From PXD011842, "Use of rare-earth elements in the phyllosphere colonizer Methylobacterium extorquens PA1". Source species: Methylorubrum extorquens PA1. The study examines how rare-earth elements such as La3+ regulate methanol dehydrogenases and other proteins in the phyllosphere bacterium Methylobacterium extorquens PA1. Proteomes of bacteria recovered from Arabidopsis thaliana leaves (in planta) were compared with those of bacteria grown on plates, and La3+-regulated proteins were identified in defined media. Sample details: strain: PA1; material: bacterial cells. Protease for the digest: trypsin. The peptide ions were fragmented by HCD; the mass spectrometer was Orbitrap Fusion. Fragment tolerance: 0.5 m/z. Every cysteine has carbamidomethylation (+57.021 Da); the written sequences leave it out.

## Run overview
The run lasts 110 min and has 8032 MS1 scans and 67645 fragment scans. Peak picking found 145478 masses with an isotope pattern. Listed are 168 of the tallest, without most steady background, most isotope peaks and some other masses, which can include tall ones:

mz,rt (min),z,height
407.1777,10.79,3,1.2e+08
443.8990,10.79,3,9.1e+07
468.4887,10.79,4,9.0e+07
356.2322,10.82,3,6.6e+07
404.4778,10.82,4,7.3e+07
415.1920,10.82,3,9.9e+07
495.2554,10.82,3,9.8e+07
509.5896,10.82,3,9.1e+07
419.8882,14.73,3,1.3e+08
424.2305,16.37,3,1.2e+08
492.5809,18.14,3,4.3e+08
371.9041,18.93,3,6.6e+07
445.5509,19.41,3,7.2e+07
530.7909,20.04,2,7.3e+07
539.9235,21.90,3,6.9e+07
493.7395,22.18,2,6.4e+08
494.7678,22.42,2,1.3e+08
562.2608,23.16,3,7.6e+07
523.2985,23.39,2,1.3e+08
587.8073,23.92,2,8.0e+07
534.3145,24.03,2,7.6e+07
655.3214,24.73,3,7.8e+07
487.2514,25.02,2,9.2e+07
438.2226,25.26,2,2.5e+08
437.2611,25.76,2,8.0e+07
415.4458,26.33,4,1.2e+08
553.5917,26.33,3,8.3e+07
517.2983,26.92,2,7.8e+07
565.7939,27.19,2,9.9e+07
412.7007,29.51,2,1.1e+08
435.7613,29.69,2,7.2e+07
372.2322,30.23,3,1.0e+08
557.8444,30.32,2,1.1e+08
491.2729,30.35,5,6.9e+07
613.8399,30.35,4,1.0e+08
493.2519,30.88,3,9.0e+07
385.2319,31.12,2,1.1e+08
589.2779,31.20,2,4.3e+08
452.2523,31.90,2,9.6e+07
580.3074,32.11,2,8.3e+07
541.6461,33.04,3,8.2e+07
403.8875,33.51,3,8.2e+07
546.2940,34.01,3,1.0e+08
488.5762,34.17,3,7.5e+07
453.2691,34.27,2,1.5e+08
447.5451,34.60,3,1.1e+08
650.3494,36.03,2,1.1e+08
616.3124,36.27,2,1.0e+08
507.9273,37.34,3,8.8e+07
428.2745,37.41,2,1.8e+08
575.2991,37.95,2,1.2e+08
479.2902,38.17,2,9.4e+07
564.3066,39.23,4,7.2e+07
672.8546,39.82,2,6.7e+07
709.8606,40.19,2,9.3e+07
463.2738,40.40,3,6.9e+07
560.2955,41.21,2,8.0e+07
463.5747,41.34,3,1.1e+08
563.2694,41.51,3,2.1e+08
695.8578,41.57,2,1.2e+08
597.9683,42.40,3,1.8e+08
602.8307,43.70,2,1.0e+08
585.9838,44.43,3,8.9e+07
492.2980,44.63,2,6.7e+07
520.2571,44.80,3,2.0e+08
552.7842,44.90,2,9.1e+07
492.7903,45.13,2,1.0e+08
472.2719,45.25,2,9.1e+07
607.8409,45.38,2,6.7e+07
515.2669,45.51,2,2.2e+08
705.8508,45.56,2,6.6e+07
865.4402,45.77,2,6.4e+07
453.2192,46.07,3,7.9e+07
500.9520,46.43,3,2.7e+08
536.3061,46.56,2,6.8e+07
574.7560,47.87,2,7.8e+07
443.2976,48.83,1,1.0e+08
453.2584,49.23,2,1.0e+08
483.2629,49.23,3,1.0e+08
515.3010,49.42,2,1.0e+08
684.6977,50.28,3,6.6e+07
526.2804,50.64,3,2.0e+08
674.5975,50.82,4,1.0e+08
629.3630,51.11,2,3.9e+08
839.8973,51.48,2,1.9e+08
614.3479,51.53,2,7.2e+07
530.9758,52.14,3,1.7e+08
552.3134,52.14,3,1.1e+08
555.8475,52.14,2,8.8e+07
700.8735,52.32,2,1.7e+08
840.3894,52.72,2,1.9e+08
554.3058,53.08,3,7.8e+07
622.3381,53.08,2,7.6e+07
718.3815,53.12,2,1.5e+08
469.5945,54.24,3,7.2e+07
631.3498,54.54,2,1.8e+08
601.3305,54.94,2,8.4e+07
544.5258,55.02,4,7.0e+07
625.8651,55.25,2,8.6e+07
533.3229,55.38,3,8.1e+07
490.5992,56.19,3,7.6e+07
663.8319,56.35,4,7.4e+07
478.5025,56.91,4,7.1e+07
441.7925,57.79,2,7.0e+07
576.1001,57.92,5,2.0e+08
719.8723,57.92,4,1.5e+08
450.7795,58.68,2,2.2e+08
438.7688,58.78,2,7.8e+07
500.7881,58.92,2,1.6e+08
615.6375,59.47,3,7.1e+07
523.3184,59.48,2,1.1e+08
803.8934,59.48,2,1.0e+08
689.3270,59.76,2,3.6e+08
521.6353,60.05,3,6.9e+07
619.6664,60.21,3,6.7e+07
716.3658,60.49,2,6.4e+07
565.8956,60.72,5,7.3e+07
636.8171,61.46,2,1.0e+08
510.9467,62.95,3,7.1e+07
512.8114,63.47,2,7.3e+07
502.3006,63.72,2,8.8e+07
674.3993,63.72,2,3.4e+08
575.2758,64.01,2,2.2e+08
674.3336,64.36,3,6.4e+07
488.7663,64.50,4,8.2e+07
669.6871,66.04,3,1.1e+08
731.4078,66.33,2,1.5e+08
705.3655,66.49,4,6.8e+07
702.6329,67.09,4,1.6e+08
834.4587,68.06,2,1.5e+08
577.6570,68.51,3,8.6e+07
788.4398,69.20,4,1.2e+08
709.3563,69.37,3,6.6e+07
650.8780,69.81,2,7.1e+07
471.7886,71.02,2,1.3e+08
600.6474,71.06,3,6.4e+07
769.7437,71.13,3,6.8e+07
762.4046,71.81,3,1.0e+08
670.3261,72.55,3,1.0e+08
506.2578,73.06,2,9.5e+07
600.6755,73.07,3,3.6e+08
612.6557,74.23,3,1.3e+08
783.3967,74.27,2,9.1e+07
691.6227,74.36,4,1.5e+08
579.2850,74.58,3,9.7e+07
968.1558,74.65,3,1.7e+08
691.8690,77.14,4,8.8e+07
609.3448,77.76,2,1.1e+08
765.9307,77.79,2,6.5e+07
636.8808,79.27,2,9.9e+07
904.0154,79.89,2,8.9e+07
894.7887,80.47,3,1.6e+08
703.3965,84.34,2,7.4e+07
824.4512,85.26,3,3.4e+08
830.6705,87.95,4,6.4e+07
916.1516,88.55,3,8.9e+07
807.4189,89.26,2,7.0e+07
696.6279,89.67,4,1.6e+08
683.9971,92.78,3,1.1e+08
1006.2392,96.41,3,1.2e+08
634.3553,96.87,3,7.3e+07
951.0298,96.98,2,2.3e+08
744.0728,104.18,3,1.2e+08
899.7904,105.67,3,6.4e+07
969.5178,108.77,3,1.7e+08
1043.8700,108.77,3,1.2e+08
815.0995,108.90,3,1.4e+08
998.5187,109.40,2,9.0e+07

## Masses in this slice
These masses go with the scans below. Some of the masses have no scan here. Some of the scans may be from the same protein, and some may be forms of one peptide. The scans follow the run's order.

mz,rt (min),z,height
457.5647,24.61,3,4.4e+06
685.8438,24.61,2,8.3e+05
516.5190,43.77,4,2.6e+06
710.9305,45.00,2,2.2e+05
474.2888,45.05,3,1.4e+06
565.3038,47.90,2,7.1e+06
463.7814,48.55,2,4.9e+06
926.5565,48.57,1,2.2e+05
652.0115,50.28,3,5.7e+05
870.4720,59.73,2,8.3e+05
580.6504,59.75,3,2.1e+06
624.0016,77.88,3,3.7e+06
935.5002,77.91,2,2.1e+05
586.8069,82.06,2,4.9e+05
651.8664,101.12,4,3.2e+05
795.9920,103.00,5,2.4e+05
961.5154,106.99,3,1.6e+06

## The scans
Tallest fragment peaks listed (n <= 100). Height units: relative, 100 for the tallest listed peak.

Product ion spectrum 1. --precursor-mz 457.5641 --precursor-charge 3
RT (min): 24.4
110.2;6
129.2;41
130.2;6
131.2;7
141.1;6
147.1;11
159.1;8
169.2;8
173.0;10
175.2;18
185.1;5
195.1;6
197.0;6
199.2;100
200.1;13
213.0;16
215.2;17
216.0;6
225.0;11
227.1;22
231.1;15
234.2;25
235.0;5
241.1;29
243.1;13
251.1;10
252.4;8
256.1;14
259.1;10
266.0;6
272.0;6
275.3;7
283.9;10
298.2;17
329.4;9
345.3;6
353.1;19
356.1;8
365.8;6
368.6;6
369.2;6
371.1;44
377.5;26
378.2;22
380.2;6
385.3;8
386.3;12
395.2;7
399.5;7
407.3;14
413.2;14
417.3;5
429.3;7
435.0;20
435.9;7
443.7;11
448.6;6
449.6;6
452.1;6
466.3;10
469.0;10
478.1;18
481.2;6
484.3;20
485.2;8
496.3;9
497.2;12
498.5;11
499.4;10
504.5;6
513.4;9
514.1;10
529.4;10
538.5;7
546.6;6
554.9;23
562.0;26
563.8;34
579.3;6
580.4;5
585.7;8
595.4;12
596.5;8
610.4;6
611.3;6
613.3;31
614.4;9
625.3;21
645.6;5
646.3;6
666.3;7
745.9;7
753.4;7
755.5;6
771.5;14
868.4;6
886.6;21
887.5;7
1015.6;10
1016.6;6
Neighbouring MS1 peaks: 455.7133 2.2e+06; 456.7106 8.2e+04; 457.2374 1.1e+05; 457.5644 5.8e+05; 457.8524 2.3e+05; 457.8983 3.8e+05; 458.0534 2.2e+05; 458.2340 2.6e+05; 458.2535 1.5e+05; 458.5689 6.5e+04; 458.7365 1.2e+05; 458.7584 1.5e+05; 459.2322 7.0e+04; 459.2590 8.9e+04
Rank 1: LIEEDGTEIHSK - secure, 99%
Protein: 2-dehydropantoate 2-reductase (panE, A0A1S1P5D4, Methylorubrum extorquens)
Peak labels: y1-18 129.2, y1 147.1, a2 199.2, b2 227.1, y2 234.2, b6^2+ 329.4, y3 371.1, y7^2+ 386.3, y8^2+ 443.7, y4-18 466.3, y4 484.3, y10-18^2+ 563.8, y5 613.3, y5 isotope 614.4, y7-18 753.4, y7 771.5, y8-18 868.4

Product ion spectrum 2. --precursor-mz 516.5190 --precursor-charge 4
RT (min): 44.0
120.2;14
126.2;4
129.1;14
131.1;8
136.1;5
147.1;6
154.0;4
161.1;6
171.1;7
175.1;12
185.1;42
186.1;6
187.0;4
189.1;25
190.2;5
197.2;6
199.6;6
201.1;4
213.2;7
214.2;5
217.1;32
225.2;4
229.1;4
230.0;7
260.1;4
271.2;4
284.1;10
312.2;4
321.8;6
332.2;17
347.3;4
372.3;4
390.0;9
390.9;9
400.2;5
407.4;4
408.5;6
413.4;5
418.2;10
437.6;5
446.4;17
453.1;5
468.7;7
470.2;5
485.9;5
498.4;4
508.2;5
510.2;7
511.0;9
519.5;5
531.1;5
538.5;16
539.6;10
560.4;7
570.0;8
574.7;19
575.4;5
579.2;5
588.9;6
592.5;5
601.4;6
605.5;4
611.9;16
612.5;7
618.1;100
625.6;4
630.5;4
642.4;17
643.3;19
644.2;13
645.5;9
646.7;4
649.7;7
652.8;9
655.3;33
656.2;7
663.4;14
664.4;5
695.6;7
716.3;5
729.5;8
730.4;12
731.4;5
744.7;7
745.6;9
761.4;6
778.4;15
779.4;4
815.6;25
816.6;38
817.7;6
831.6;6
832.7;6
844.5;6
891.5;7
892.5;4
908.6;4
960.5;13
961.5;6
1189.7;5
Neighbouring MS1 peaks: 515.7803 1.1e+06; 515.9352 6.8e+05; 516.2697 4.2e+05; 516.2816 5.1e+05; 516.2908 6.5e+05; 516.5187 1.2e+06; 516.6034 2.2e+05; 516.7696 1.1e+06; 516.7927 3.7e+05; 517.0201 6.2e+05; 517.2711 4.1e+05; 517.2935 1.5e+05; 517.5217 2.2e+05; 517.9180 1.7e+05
Rank 1: VIEGNRFGLGELDGSKSER - secure, 99%
Protein: 2-dehydropantoate 2-reductase (panE, A0A1S1P5D4, Methylorubrum extorquens)
Peak labels: imm. F 120.2, y1 175.1, a2 185.1, b2 213.2, y6^2+ 332.2, y7^2+ 390.0, y8^2+ 446.4, y9^2+ 511.0, y4 519.5, y17^3+ 618.1, b12^2+ 643.3, y18^3+ 655.3, y6 663.4, y6 isotope 664.4, b14^2+ 729.5, y7 778.4, y7 isotope 779.4, b7 816.6, b7 isotope 817.7, y8 891.5, y8 isotope 892.5

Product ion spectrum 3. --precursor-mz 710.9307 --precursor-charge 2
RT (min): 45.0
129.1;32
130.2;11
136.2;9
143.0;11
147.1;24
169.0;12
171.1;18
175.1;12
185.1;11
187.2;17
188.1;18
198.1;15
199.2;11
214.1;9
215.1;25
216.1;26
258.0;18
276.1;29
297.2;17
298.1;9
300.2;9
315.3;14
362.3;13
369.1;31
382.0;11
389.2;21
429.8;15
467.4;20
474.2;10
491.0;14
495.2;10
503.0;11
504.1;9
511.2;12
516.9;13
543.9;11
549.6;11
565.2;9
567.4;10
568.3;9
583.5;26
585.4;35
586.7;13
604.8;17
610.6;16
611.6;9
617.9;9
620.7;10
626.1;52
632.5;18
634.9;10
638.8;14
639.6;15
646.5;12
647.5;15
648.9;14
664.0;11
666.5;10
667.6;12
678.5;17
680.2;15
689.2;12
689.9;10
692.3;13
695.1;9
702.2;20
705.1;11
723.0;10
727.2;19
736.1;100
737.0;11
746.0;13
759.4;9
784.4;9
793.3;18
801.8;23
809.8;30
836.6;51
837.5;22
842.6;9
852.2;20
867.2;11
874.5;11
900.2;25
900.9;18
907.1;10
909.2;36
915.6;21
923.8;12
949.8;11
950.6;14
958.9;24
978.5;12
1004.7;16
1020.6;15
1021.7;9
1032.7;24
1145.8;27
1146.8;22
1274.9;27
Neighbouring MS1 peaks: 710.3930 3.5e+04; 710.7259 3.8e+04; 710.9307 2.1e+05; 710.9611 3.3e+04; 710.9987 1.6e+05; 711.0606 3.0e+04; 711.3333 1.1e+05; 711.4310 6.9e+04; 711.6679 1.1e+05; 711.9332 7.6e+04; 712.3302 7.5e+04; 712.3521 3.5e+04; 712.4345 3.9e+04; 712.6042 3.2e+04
Rank 1: VAPAREVIPVIEK - secure, 99%
Protein: Alpha/beta hydrolase (BK022_24635, A0A1S1NVF0, Methylorubrum extorquens)
Peak labels: y1-18 129.1, y1 147.1, b2 171.1, y2 276.1, y3 389.2, a5 467.4, b5 495.2, y5-18 567.4, y5 585.4, y11^2+ 626.1, p-18^2+ 702.2, b8 836.6, b8 isotope 837.5, b10 1032.7, b11 1145.8, b11 isotope 1146.8

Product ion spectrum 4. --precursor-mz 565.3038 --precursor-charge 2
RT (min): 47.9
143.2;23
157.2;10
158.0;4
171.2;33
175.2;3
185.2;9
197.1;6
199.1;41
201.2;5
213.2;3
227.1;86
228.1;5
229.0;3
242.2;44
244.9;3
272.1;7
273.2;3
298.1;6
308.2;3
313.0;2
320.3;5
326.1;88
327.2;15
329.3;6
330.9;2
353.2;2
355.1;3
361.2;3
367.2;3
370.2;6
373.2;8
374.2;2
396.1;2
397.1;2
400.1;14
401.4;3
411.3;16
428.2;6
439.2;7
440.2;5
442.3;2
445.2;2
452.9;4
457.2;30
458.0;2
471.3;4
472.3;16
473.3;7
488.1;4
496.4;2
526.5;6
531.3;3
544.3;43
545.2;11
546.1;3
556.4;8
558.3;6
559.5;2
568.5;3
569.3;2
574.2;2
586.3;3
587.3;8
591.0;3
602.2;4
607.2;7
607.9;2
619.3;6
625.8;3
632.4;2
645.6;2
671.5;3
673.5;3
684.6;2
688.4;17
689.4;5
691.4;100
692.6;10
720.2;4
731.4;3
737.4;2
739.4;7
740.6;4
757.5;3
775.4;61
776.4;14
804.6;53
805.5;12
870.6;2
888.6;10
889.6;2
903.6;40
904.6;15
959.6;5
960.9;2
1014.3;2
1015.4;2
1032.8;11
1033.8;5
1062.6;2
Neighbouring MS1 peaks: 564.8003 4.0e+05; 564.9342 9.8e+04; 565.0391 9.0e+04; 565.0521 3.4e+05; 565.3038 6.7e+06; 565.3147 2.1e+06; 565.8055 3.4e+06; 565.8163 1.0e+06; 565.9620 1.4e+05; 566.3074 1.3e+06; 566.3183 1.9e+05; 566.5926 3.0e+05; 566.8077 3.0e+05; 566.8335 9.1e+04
Rank 1: PEVIFSGPAGR - secure, 99%
Protein: Alpha/beta hydrolase (BK022_24635, A0A1S1NVF0, Methylorubrum extorquens)
Peak labels: y1-18 157.2, y1 175.2, a2 199.1, b2 227.1, a3 298.1, b3-18 308.2, b3 326.1, y4 400.1, a4 411.3, y5 457.2, y5 isotope 458.0, y6 544.3, y6 isotope 545.2, p-18^2+ 556.4, b5 586.3, y7 691.4, y7 isotope 692.6, y8 804.6, y8 isotope 805.5, y9 903.6, y9 isotope 904.6, y10 1032.8, y10 isotope 1033.8

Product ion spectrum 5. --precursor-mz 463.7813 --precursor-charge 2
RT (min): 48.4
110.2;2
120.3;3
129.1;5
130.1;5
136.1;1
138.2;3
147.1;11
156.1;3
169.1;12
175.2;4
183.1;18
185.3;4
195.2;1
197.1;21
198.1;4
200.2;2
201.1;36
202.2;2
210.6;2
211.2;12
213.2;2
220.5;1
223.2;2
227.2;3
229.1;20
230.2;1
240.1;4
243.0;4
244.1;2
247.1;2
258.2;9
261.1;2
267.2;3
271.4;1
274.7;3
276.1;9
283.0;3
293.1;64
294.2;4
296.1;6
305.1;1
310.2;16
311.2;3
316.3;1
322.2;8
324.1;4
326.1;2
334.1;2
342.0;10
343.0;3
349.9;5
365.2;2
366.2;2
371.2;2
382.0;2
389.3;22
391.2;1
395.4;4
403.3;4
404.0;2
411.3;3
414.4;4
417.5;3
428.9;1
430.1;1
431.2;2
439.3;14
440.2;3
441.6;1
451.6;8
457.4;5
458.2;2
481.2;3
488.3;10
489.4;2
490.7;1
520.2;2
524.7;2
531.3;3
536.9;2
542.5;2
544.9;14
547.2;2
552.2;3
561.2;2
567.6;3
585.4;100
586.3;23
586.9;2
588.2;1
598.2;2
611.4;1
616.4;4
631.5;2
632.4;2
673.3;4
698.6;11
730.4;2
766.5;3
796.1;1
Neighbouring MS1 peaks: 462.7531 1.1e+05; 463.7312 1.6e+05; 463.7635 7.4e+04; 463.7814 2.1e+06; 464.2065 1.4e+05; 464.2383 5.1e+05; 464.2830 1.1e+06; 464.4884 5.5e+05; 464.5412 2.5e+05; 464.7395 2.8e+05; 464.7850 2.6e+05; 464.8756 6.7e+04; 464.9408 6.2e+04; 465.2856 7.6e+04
Against scan 3, the neutral mass is about 494.30 Da lighter. Shared peaks include that scan's y1, y2, y3 and y5.
Rank 1: EVIPVIEK - secure, 99%
Protein: Alpha/beta hydrolase (BK022_24635, A0A1S1NVF0, Methylorubrum extorquens)
Peak labels: y1-18 129.1, y1-17 130.1, y1 147.1, a2 201.1, b2-18 211.2, b2 229.1, y2-18 258.2, y2 276.1, y5^2+ 293.1, y3-18 371.2, y3 389.3, a4 411.3, b4 439.3, b4 isotope 440.2, y4 488.3, y4 isotope 489.4, y5 585.4, y5 isotope 586.3, y6 698.6

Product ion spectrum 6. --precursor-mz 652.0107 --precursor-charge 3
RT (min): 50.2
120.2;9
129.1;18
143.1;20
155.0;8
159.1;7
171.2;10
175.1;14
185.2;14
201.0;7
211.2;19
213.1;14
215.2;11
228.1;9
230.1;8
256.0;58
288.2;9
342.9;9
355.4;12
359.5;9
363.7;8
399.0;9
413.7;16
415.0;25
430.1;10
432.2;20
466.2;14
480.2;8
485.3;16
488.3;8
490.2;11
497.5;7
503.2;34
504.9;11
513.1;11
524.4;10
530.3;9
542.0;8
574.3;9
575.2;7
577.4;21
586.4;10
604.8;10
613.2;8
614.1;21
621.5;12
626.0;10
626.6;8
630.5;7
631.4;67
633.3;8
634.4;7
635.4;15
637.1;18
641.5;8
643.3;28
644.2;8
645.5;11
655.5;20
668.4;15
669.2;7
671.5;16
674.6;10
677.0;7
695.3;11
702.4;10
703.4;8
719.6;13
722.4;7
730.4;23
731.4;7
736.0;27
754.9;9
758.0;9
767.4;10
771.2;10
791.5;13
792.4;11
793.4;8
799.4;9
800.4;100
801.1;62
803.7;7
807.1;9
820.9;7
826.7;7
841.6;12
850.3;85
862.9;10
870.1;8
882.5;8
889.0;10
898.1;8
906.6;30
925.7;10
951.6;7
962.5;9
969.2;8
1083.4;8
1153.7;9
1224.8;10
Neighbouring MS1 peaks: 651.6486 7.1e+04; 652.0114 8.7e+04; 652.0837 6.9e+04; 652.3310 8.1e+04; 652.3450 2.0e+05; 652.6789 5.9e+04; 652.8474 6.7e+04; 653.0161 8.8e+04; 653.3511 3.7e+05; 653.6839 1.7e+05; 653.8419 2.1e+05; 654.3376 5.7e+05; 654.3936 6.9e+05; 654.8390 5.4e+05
Rank 1: AALVEEGRVVEAVQAPCR - secure, 99%
Protein: Conserved protein (Orf9) involved in biosynthesis of tetrahydromethanopterin (TK0001_4138, A0A2N9AU38, Methylorubrum extorquens)
Peak labels: b2 143.1, y1 175.1, a3 228.1, b3 256.0, b4 355.4, b8^2+ 413.7, y3 432.2, b5-18 or y8^2+ 466.2, y4 503.2, b10^2+ 513.1, b11^2+ 577.4, y5 631.4, y11^2+ 643.3, y12^2+ 671.5, y6 730.4, y6 isotope 731.4, y13^2+ 736.0, y14^2+ 800.4, y15^2+ 850.3, y16^2+ 906.6, b9 925.7, b11 1153.7, b12 1224.8

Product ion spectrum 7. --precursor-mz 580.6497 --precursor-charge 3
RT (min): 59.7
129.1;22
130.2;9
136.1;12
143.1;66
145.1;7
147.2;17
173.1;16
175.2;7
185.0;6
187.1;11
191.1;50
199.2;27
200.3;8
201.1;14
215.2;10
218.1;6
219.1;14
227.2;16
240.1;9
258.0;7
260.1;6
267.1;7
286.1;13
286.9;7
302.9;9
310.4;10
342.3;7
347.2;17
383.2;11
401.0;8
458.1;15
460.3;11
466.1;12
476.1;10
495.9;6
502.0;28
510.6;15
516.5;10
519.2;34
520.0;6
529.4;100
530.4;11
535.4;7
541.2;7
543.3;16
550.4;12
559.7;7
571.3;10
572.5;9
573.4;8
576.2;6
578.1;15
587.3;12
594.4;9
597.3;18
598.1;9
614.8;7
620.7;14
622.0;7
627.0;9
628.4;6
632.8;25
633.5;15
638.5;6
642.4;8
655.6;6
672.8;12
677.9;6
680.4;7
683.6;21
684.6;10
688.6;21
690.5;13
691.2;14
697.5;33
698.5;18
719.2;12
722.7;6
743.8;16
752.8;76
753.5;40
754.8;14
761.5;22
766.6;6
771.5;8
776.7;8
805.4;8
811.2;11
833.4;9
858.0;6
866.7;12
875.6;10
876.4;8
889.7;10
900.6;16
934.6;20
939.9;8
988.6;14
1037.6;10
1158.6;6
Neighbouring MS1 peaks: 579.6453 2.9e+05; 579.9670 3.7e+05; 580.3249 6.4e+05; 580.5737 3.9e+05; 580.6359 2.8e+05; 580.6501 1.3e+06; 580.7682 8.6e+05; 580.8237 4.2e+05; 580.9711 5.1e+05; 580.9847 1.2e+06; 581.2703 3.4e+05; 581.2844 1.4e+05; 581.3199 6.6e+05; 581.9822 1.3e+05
Rank 1: SMQEAGVHEVVLLTVK - secure, 99%
Protein: 2-dehydropantoate 2-reductase (panE, A0A1S1P5D4, Methylorubrum extorquens)
Peak labels: y1 147.2, a2 191.1, b2-18 201.1, b2 219.1, y3 or b3 347.2, b4-18 458.1, y4 460.3, b4 476.1, y9^2+ 519.2, b5-18 529.4, b5-18 isotope 530.4, b6-17 587.3, y11^2+ 597.3, y6-17 655.6, b13-18^2+ or y13-18^2+ 688.6, y13^2+ or b13^2+ 697.5, y14^2+ 761.5, y7 771.5, y8 900.6, y9 1037.6

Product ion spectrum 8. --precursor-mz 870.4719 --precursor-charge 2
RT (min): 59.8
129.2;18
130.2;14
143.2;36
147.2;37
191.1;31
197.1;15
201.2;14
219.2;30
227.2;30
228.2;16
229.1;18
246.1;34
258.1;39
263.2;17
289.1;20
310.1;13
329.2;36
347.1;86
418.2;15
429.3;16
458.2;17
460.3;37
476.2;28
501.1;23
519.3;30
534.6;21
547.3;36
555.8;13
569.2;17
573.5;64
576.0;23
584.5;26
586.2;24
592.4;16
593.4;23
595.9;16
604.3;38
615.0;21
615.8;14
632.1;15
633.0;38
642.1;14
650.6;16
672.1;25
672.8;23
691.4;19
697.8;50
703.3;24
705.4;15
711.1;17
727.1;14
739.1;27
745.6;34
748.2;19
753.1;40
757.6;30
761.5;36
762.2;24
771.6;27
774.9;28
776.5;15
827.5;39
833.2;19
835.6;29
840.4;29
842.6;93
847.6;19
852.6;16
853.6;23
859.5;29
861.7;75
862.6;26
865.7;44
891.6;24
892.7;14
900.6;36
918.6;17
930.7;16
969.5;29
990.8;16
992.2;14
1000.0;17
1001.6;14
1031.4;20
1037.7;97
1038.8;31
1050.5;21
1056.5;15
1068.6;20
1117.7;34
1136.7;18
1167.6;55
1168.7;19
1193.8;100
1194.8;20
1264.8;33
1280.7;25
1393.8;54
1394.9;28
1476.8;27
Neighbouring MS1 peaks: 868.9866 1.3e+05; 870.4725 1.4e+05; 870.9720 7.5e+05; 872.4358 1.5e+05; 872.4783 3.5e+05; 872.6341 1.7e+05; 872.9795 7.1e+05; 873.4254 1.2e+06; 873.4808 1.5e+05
The same neutral mass as scan 7, at another charge and at about the same time. The peaks in common include that scan's b2, b4, y1, y4, y7, y8, y9 and y14^2+.
Rank 1: SMQEAGVHEVVLLTVK - secure, 99%
Protein: 2-dehydropantoate 2-reductase (panE, A0A1S1P5D4, Methylorubrum extorquens)
Peak labels: y1-18 129.2, y1 147.2, a2 191.1, b2-18 201.2, b2 219.2, y2 246.1, b3-18 329.2, b3 or y3 347.1, b4-18 458.2, y4 460.3, b4 476.2, y9^2+ or a5 519.3, b5 547.3, y10^2+ 569.2, y5 573.5, b6-18 586.2, b6 604.3, y12^2+ 633.0, y13^2+ or b13^2+ 697.8, b7 703.3, y14^2+ 761.5, y7 771.6, b8 840.4, p-18^2+ 861.7, y8 900.6, b9 969.5, y9 1037.7, y9 isotope 1038.8, b10-18 1050.5, b10 1068.6, y10 1136.7, b11 1167.6, b11 isotope 1168.7, y11 1193.8, y11 isotope 1194.8, y12 1264.8, b12 1280.7, y13 1393.8, y13 isotope 1394.9, b14-18 1476.8

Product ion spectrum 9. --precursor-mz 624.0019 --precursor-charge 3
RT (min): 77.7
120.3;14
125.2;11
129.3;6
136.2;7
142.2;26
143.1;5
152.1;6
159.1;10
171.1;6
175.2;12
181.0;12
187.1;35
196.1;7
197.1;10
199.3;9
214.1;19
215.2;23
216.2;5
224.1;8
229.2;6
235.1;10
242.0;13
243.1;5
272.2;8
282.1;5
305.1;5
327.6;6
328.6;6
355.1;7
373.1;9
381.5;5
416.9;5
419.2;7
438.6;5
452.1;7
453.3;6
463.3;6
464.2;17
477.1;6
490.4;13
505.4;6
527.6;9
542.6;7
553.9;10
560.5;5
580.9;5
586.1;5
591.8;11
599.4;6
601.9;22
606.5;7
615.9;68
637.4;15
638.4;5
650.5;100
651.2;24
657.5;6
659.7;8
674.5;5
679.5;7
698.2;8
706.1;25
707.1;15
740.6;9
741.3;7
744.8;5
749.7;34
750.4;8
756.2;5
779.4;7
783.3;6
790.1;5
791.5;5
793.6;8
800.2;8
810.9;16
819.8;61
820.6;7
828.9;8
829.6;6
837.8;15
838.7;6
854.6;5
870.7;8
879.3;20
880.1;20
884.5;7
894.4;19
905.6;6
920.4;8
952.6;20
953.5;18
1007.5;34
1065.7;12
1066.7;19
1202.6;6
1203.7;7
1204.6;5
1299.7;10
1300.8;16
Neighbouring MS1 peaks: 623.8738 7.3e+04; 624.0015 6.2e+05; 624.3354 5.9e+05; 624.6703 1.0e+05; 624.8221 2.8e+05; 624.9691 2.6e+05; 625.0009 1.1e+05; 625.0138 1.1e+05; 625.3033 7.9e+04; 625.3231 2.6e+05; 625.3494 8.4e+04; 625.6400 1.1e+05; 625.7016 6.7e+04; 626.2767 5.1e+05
Rank 1: LTGTPTPHIDTVFALMR - secure, 99%
Protein: 2-dehydropantoate 2-reductase (panE, A0A1S1P5D4, Methylorubrum extorquens)
Peak labels: imm. F 120.3, y1 175.2, a2 187.1, b2-18 197.1, b2 215.2, b3 272.2, y8^2+ 477.1, y4 490.4, y10^2+ 601.9, y5 637.4, y5 isotope 638.4, y11^2+ 650.5, y13-18^2+ 740.6, y13^2+ 749.7, y14^2+ 800.2, y16^2+ 879.3, y8 952.6, y9 1065.7, y10 1202.6, y11 1299.7

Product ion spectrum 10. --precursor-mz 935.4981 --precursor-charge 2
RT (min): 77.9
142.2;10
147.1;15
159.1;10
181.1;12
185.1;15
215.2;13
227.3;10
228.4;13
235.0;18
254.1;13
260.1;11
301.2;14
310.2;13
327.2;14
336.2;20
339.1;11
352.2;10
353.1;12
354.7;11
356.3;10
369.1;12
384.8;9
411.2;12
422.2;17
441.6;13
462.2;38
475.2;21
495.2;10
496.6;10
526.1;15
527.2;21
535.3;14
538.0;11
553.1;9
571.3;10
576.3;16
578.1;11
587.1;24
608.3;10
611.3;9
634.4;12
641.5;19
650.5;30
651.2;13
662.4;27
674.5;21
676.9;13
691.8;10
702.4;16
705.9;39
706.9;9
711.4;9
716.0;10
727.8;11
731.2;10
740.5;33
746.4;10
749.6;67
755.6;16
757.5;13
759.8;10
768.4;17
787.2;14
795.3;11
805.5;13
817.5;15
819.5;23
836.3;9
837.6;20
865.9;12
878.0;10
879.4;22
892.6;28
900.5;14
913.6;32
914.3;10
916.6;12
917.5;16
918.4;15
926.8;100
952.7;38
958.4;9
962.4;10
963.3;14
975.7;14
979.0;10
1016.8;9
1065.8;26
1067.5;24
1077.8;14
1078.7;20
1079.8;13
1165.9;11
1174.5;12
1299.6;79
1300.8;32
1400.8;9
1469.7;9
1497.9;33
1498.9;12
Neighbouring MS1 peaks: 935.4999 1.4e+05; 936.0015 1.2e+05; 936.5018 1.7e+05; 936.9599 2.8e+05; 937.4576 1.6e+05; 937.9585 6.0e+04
The same neutral mass as scan 9, in a different charge state and at about the same time. Shared peaks include scan 9's b2, y8, y9, y11 and y13^2+.
Rank 1: LTGTPTPHIDTVFALMR - secure, 99%
Protein: 2-dehydropantoate 2-reductase (panE, A0A1S1P5D4, Methylorubrum extorquens)
Peak labels: b2 215.2, b6 571.3, b7-18 or y11^2+ 650.5, y13-18^2+ 740.5, y13^2+ 749.6, b8 805.5, y7 837.6, p-18^2+ 926.8, y8 952.7, y9 1065.8, y11 1299.6, y11 isotope 1300.8, y12 1400.8, y13 1497.9, y13 isotope 1498.9

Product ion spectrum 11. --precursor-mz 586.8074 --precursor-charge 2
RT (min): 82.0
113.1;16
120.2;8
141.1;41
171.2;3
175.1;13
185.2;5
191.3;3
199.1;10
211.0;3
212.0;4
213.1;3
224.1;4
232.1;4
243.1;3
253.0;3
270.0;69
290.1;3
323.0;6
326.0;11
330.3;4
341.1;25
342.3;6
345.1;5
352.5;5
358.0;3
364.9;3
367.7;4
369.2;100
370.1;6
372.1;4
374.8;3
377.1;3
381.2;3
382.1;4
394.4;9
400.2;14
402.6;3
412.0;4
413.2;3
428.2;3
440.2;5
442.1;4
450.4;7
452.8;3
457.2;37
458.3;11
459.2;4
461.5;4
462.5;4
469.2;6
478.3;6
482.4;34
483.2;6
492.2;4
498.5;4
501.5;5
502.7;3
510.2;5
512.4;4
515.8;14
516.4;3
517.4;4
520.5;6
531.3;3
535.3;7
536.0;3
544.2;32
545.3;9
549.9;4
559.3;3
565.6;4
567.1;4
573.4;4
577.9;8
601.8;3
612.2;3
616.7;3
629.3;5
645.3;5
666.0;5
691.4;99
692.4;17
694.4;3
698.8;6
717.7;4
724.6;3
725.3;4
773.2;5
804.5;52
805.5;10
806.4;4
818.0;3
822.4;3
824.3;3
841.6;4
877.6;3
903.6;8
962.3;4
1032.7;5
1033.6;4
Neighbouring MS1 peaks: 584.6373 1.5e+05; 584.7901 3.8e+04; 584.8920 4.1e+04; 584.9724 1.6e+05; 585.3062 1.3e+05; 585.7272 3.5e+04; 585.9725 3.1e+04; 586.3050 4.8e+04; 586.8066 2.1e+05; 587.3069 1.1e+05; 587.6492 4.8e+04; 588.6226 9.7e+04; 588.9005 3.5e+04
Relative to scan 4, this peptide measures about 43.01 Da heavier. Recurring here: that scan's y1, y4, y5, y6, y7, y8 and y9. Shifted by that mass: scan 4's b2 to 270.0, b3 to 369.2, b5 to 629.3.
Rank 1: [+43.0058]-PEVIFSGPAGR - probable, 85% / anything else - outside chance, 15%
Protein: Alpha/beta hydrolase (BK022_24635, A0A1S1NVF0, Methylorubrum extorquens)
Peak labels: a1 113.1, imm. F 120.2, b1 141.1, y1 175.1, y2 232.1, b2 270.0, a3 341.1, b3 369.2, b3 isotope 370.1, y4 400.2, y5-17 440.2, y5 457.2, y5 isotope 458.3, b4 482.4, b4 isotope 483.2, y6 544.2, y6 isotope 545.3, b5 629.3, y7 691.4, y7 isotope 692.4, y8 804.5, y8 isotope 805.5, y9 903.6

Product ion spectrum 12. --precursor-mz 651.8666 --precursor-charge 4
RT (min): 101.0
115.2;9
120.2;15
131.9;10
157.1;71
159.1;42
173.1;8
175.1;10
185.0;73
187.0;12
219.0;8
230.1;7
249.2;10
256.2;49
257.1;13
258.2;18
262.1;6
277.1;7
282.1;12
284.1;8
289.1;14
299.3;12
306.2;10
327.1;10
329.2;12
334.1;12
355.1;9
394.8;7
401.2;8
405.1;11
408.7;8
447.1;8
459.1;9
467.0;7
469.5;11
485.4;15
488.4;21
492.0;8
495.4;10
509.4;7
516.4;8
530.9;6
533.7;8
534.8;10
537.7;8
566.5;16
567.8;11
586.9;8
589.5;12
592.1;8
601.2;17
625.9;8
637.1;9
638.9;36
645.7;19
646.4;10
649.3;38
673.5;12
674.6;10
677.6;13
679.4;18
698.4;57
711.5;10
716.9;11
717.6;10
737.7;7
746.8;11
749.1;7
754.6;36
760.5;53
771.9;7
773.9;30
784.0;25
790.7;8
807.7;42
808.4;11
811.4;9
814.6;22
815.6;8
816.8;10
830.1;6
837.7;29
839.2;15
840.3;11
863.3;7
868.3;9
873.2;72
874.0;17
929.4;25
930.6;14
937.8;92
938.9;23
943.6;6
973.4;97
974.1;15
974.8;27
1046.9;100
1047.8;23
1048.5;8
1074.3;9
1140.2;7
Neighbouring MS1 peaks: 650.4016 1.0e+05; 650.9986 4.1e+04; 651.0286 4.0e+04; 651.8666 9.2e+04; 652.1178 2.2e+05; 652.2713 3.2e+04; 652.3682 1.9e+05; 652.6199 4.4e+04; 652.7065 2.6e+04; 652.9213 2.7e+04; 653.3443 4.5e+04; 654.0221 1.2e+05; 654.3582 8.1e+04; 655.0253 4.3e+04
Rank 1: ALAAWFAEAQLRPLHDAAAILLSR - secure, 99%
Protein: Conserved protein (Orf9) involved in biosynthesis of tetrahydromethanopterin (TK0001_4138, A0A2N9AU38, Methylorubrum extorquens)
Peak labels: imm. F 120.2, a2 or y1-18 157.1, imm. W 159.1, y1 175.1, b2 185.0, b3 256.2, y2 262.1, b4 327.1, y4 488.4, b5-18 495.4, y10^2+ 533.7, y5 601.2, y12^2+ 638.9, y18^3+ 649.3, y19^3+ 698.4, y13^2+ 716.9, y20^3+ 760.5, y14^2+ 773.9, y21^3+ 784.0, y22^3+ 807.7, y8 814.6, y8 isotope 815.6, y15^2+ 837.7, y16^2+ 873.2, y17^2+ 937.8, y18^2+ 973.4, y19^2+ 1046.9

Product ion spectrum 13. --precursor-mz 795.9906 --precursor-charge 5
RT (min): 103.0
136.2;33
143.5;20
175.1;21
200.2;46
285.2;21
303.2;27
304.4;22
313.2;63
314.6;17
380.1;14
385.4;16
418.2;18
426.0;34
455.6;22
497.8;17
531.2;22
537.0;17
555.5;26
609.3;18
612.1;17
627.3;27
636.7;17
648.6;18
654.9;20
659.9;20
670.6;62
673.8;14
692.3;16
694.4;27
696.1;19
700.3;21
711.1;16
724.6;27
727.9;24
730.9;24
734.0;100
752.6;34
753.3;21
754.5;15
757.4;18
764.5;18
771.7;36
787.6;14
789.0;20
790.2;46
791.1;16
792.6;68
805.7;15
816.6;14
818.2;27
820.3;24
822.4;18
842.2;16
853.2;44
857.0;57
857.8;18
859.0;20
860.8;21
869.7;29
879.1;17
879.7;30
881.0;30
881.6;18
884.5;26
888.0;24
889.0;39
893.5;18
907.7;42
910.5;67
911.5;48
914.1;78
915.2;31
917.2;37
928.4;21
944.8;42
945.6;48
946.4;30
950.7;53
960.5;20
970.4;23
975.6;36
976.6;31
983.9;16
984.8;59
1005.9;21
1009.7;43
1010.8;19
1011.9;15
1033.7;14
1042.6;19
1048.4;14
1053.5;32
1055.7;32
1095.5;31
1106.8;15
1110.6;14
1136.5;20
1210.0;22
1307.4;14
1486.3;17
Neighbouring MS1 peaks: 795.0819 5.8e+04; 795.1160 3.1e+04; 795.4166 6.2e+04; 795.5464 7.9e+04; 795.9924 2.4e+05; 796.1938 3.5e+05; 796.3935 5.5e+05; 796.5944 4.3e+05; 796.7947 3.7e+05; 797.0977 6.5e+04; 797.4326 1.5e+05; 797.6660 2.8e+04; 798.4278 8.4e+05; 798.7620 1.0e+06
Rank 1: [+43.0058]-GVIIEHQMVEGANHFFDGRVDELTQTVDTYLDKR - probable, 90%
Protein: Alpha/beta hydrolase (BK022_24635, A0A1S1NVF0, Methylorubrum extorquens)
Peak labels: imm. Y 136.2, y1 175.1, b2 200.2, a3 or y2-18 285.2, y2 303.2, b3 313.2, y3 418.2, y4 531.2, b5 555.5, y17^3+ or y11^2+ 670.6, b6 692.3, y5 694.4, b19^3+ 727.9, p-18^5+ 792.6, b7 820.3, y7-17 893.5, y7 910.5, y7 isotope 911.5, b17-18^2+ 975.6, b17^2+ 984.8, y8 1009.7, y8 isotope 1010.8, y9 1110.6, y19^2+ 1136.5, y20^2+ 1210.0

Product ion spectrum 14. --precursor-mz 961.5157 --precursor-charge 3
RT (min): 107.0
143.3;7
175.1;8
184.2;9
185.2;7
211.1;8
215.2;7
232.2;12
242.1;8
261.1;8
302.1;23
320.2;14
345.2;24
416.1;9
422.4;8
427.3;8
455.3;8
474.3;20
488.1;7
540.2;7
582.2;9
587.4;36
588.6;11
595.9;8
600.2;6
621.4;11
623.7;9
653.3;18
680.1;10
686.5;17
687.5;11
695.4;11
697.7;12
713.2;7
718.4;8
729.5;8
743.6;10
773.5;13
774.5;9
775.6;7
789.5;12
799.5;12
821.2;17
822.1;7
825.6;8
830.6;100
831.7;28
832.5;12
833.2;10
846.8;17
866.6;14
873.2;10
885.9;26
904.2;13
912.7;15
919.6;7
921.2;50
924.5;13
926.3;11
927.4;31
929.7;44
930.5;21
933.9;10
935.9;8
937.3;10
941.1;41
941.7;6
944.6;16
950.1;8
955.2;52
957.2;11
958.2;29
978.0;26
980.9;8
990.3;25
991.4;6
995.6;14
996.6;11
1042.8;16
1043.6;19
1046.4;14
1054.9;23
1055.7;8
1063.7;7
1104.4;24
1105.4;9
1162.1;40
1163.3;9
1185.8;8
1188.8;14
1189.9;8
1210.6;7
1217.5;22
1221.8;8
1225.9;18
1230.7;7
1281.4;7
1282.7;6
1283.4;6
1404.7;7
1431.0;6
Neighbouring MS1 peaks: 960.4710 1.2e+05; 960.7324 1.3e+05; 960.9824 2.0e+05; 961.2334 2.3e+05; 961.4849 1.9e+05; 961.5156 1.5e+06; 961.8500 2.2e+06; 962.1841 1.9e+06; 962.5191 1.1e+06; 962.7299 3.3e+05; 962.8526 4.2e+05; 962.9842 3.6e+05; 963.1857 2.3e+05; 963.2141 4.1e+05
Rank 1: TSMLQDVEAGRPIELEALVGSVIELGR - secure, 99%
Protein: 2-dehydropantoate 2-reductase (panE, A0A1S1P5D4, Methylorubrum extorquens)
Peak labels: y1 175.1, y2-17 215.2, y2 232.2, b3-18 302.1, b3 320.2, y3 345.2, y4 474.3, y5 587.4, y5 isotope 588.6, y6 686.5, y7 773.5, y15^2+ 799.5, b15^2+ 821.2, y8 830.6, y8 isotope 831.7, b16^2+ 885.9, b17^2+ 921.2, y17^2+ 926.3, y9 929.7, y9 isotope 930.5, y19^2+ 990.3, y10 1042.8, y20^2+ 1054.9, y21^2+ 1104.4, y22^2+ 1162.1, b11 1188.8, b11 isotope 1189.9, y23^2+ 1225.9

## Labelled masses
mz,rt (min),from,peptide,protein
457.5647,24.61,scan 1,LIEEDGTEIHSK,panE
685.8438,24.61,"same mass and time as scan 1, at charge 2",LIEEDGTEIHSK,panE
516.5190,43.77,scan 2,VIEGNRFGLGELDGSKSER,panE
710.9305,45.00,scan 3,VAPAREVIPVIEK,Alpha/beta hydrolase (A0A1S1NVF0)
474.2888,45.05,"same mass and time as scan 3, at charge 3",VAPAREVIPVIEK,Alpha/beta hydrolase (A0A1S1NVF0)
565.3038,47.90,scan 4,PEVIFSGPAGR,Alpha/beta hydrolase (A0A1S1NVF0)
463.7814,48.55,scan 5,EVIPVIEK,Alpha/beta hydrolase (A0A1S1NVF0)
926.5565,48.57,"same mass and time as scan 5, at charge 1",EVIPVIEK,Alpha/beta hydrolase (A0A1S1NVF0)
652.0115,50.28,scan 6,AALVEEGRVVEAVQAPCR,Conserved protein (Orf9) involved in biosynthesis of tetrahydromethanopterin (A0A2N9AU38)
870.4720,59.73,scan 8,SMQEAGVHEVVLLTVK,panE
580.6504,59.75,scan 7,SMQEAGVHEVVLLTVK,panE
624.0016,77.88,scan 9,LTGTPTPHIDTVFALMR,panE
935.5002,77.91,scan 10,LTGTPTPHIDTVFALMR,panE
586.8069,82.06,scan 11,[+43.0058]-PEVIFSGPAGR,Alpha/beta hydrolase (A0A1S1NVF0)
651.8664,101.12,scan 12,ALAAWFAEAQLRPLHDAAAILLSR,Conserved protein (Orf9) involved in biosynthesis of tetrahydromethanopterin (A0A2N9AU38)
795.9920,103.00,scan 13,[+43.0058]-GVIIEHQMVEGANHFFDGRVDELTQTVDTYLDKR,Alpha/beta hydrolase (A0A1S1NVF0)
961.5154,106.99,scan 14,TSMLQDVEAGRPIELEALVGSVIELGR,panE

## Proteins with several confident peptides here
- Scans 1, 2, 7, 8, 9, 10 and 14: 5 peptides of 2-dehydropantoate 2-reductase (panE, A0A1S1P5D4, Methylorubrum extorquens). These scans cover residues 44-55, 62-77, 160-178 and 274-317 of its 335 residues.
- Scans 3, 4, 5, 11 and 13: 4 peptides of Alpha/beta hydrolase (BK022_24635, A0A1S1NVF0, Methylorubrum extorquens). These scans cover residues 2-12, 159-171 and 177-210 of its 218 residues.
- Scans 6 and 12: 2 peptides of Conserved protein (Orf9) involved in biosynthesis of tetrahydromethanopterin (TK0001_4138, A0A2N9AU38, Methylorubrum extorquens). These scans cover residues 20-37 and 259-282 of its 344 residues.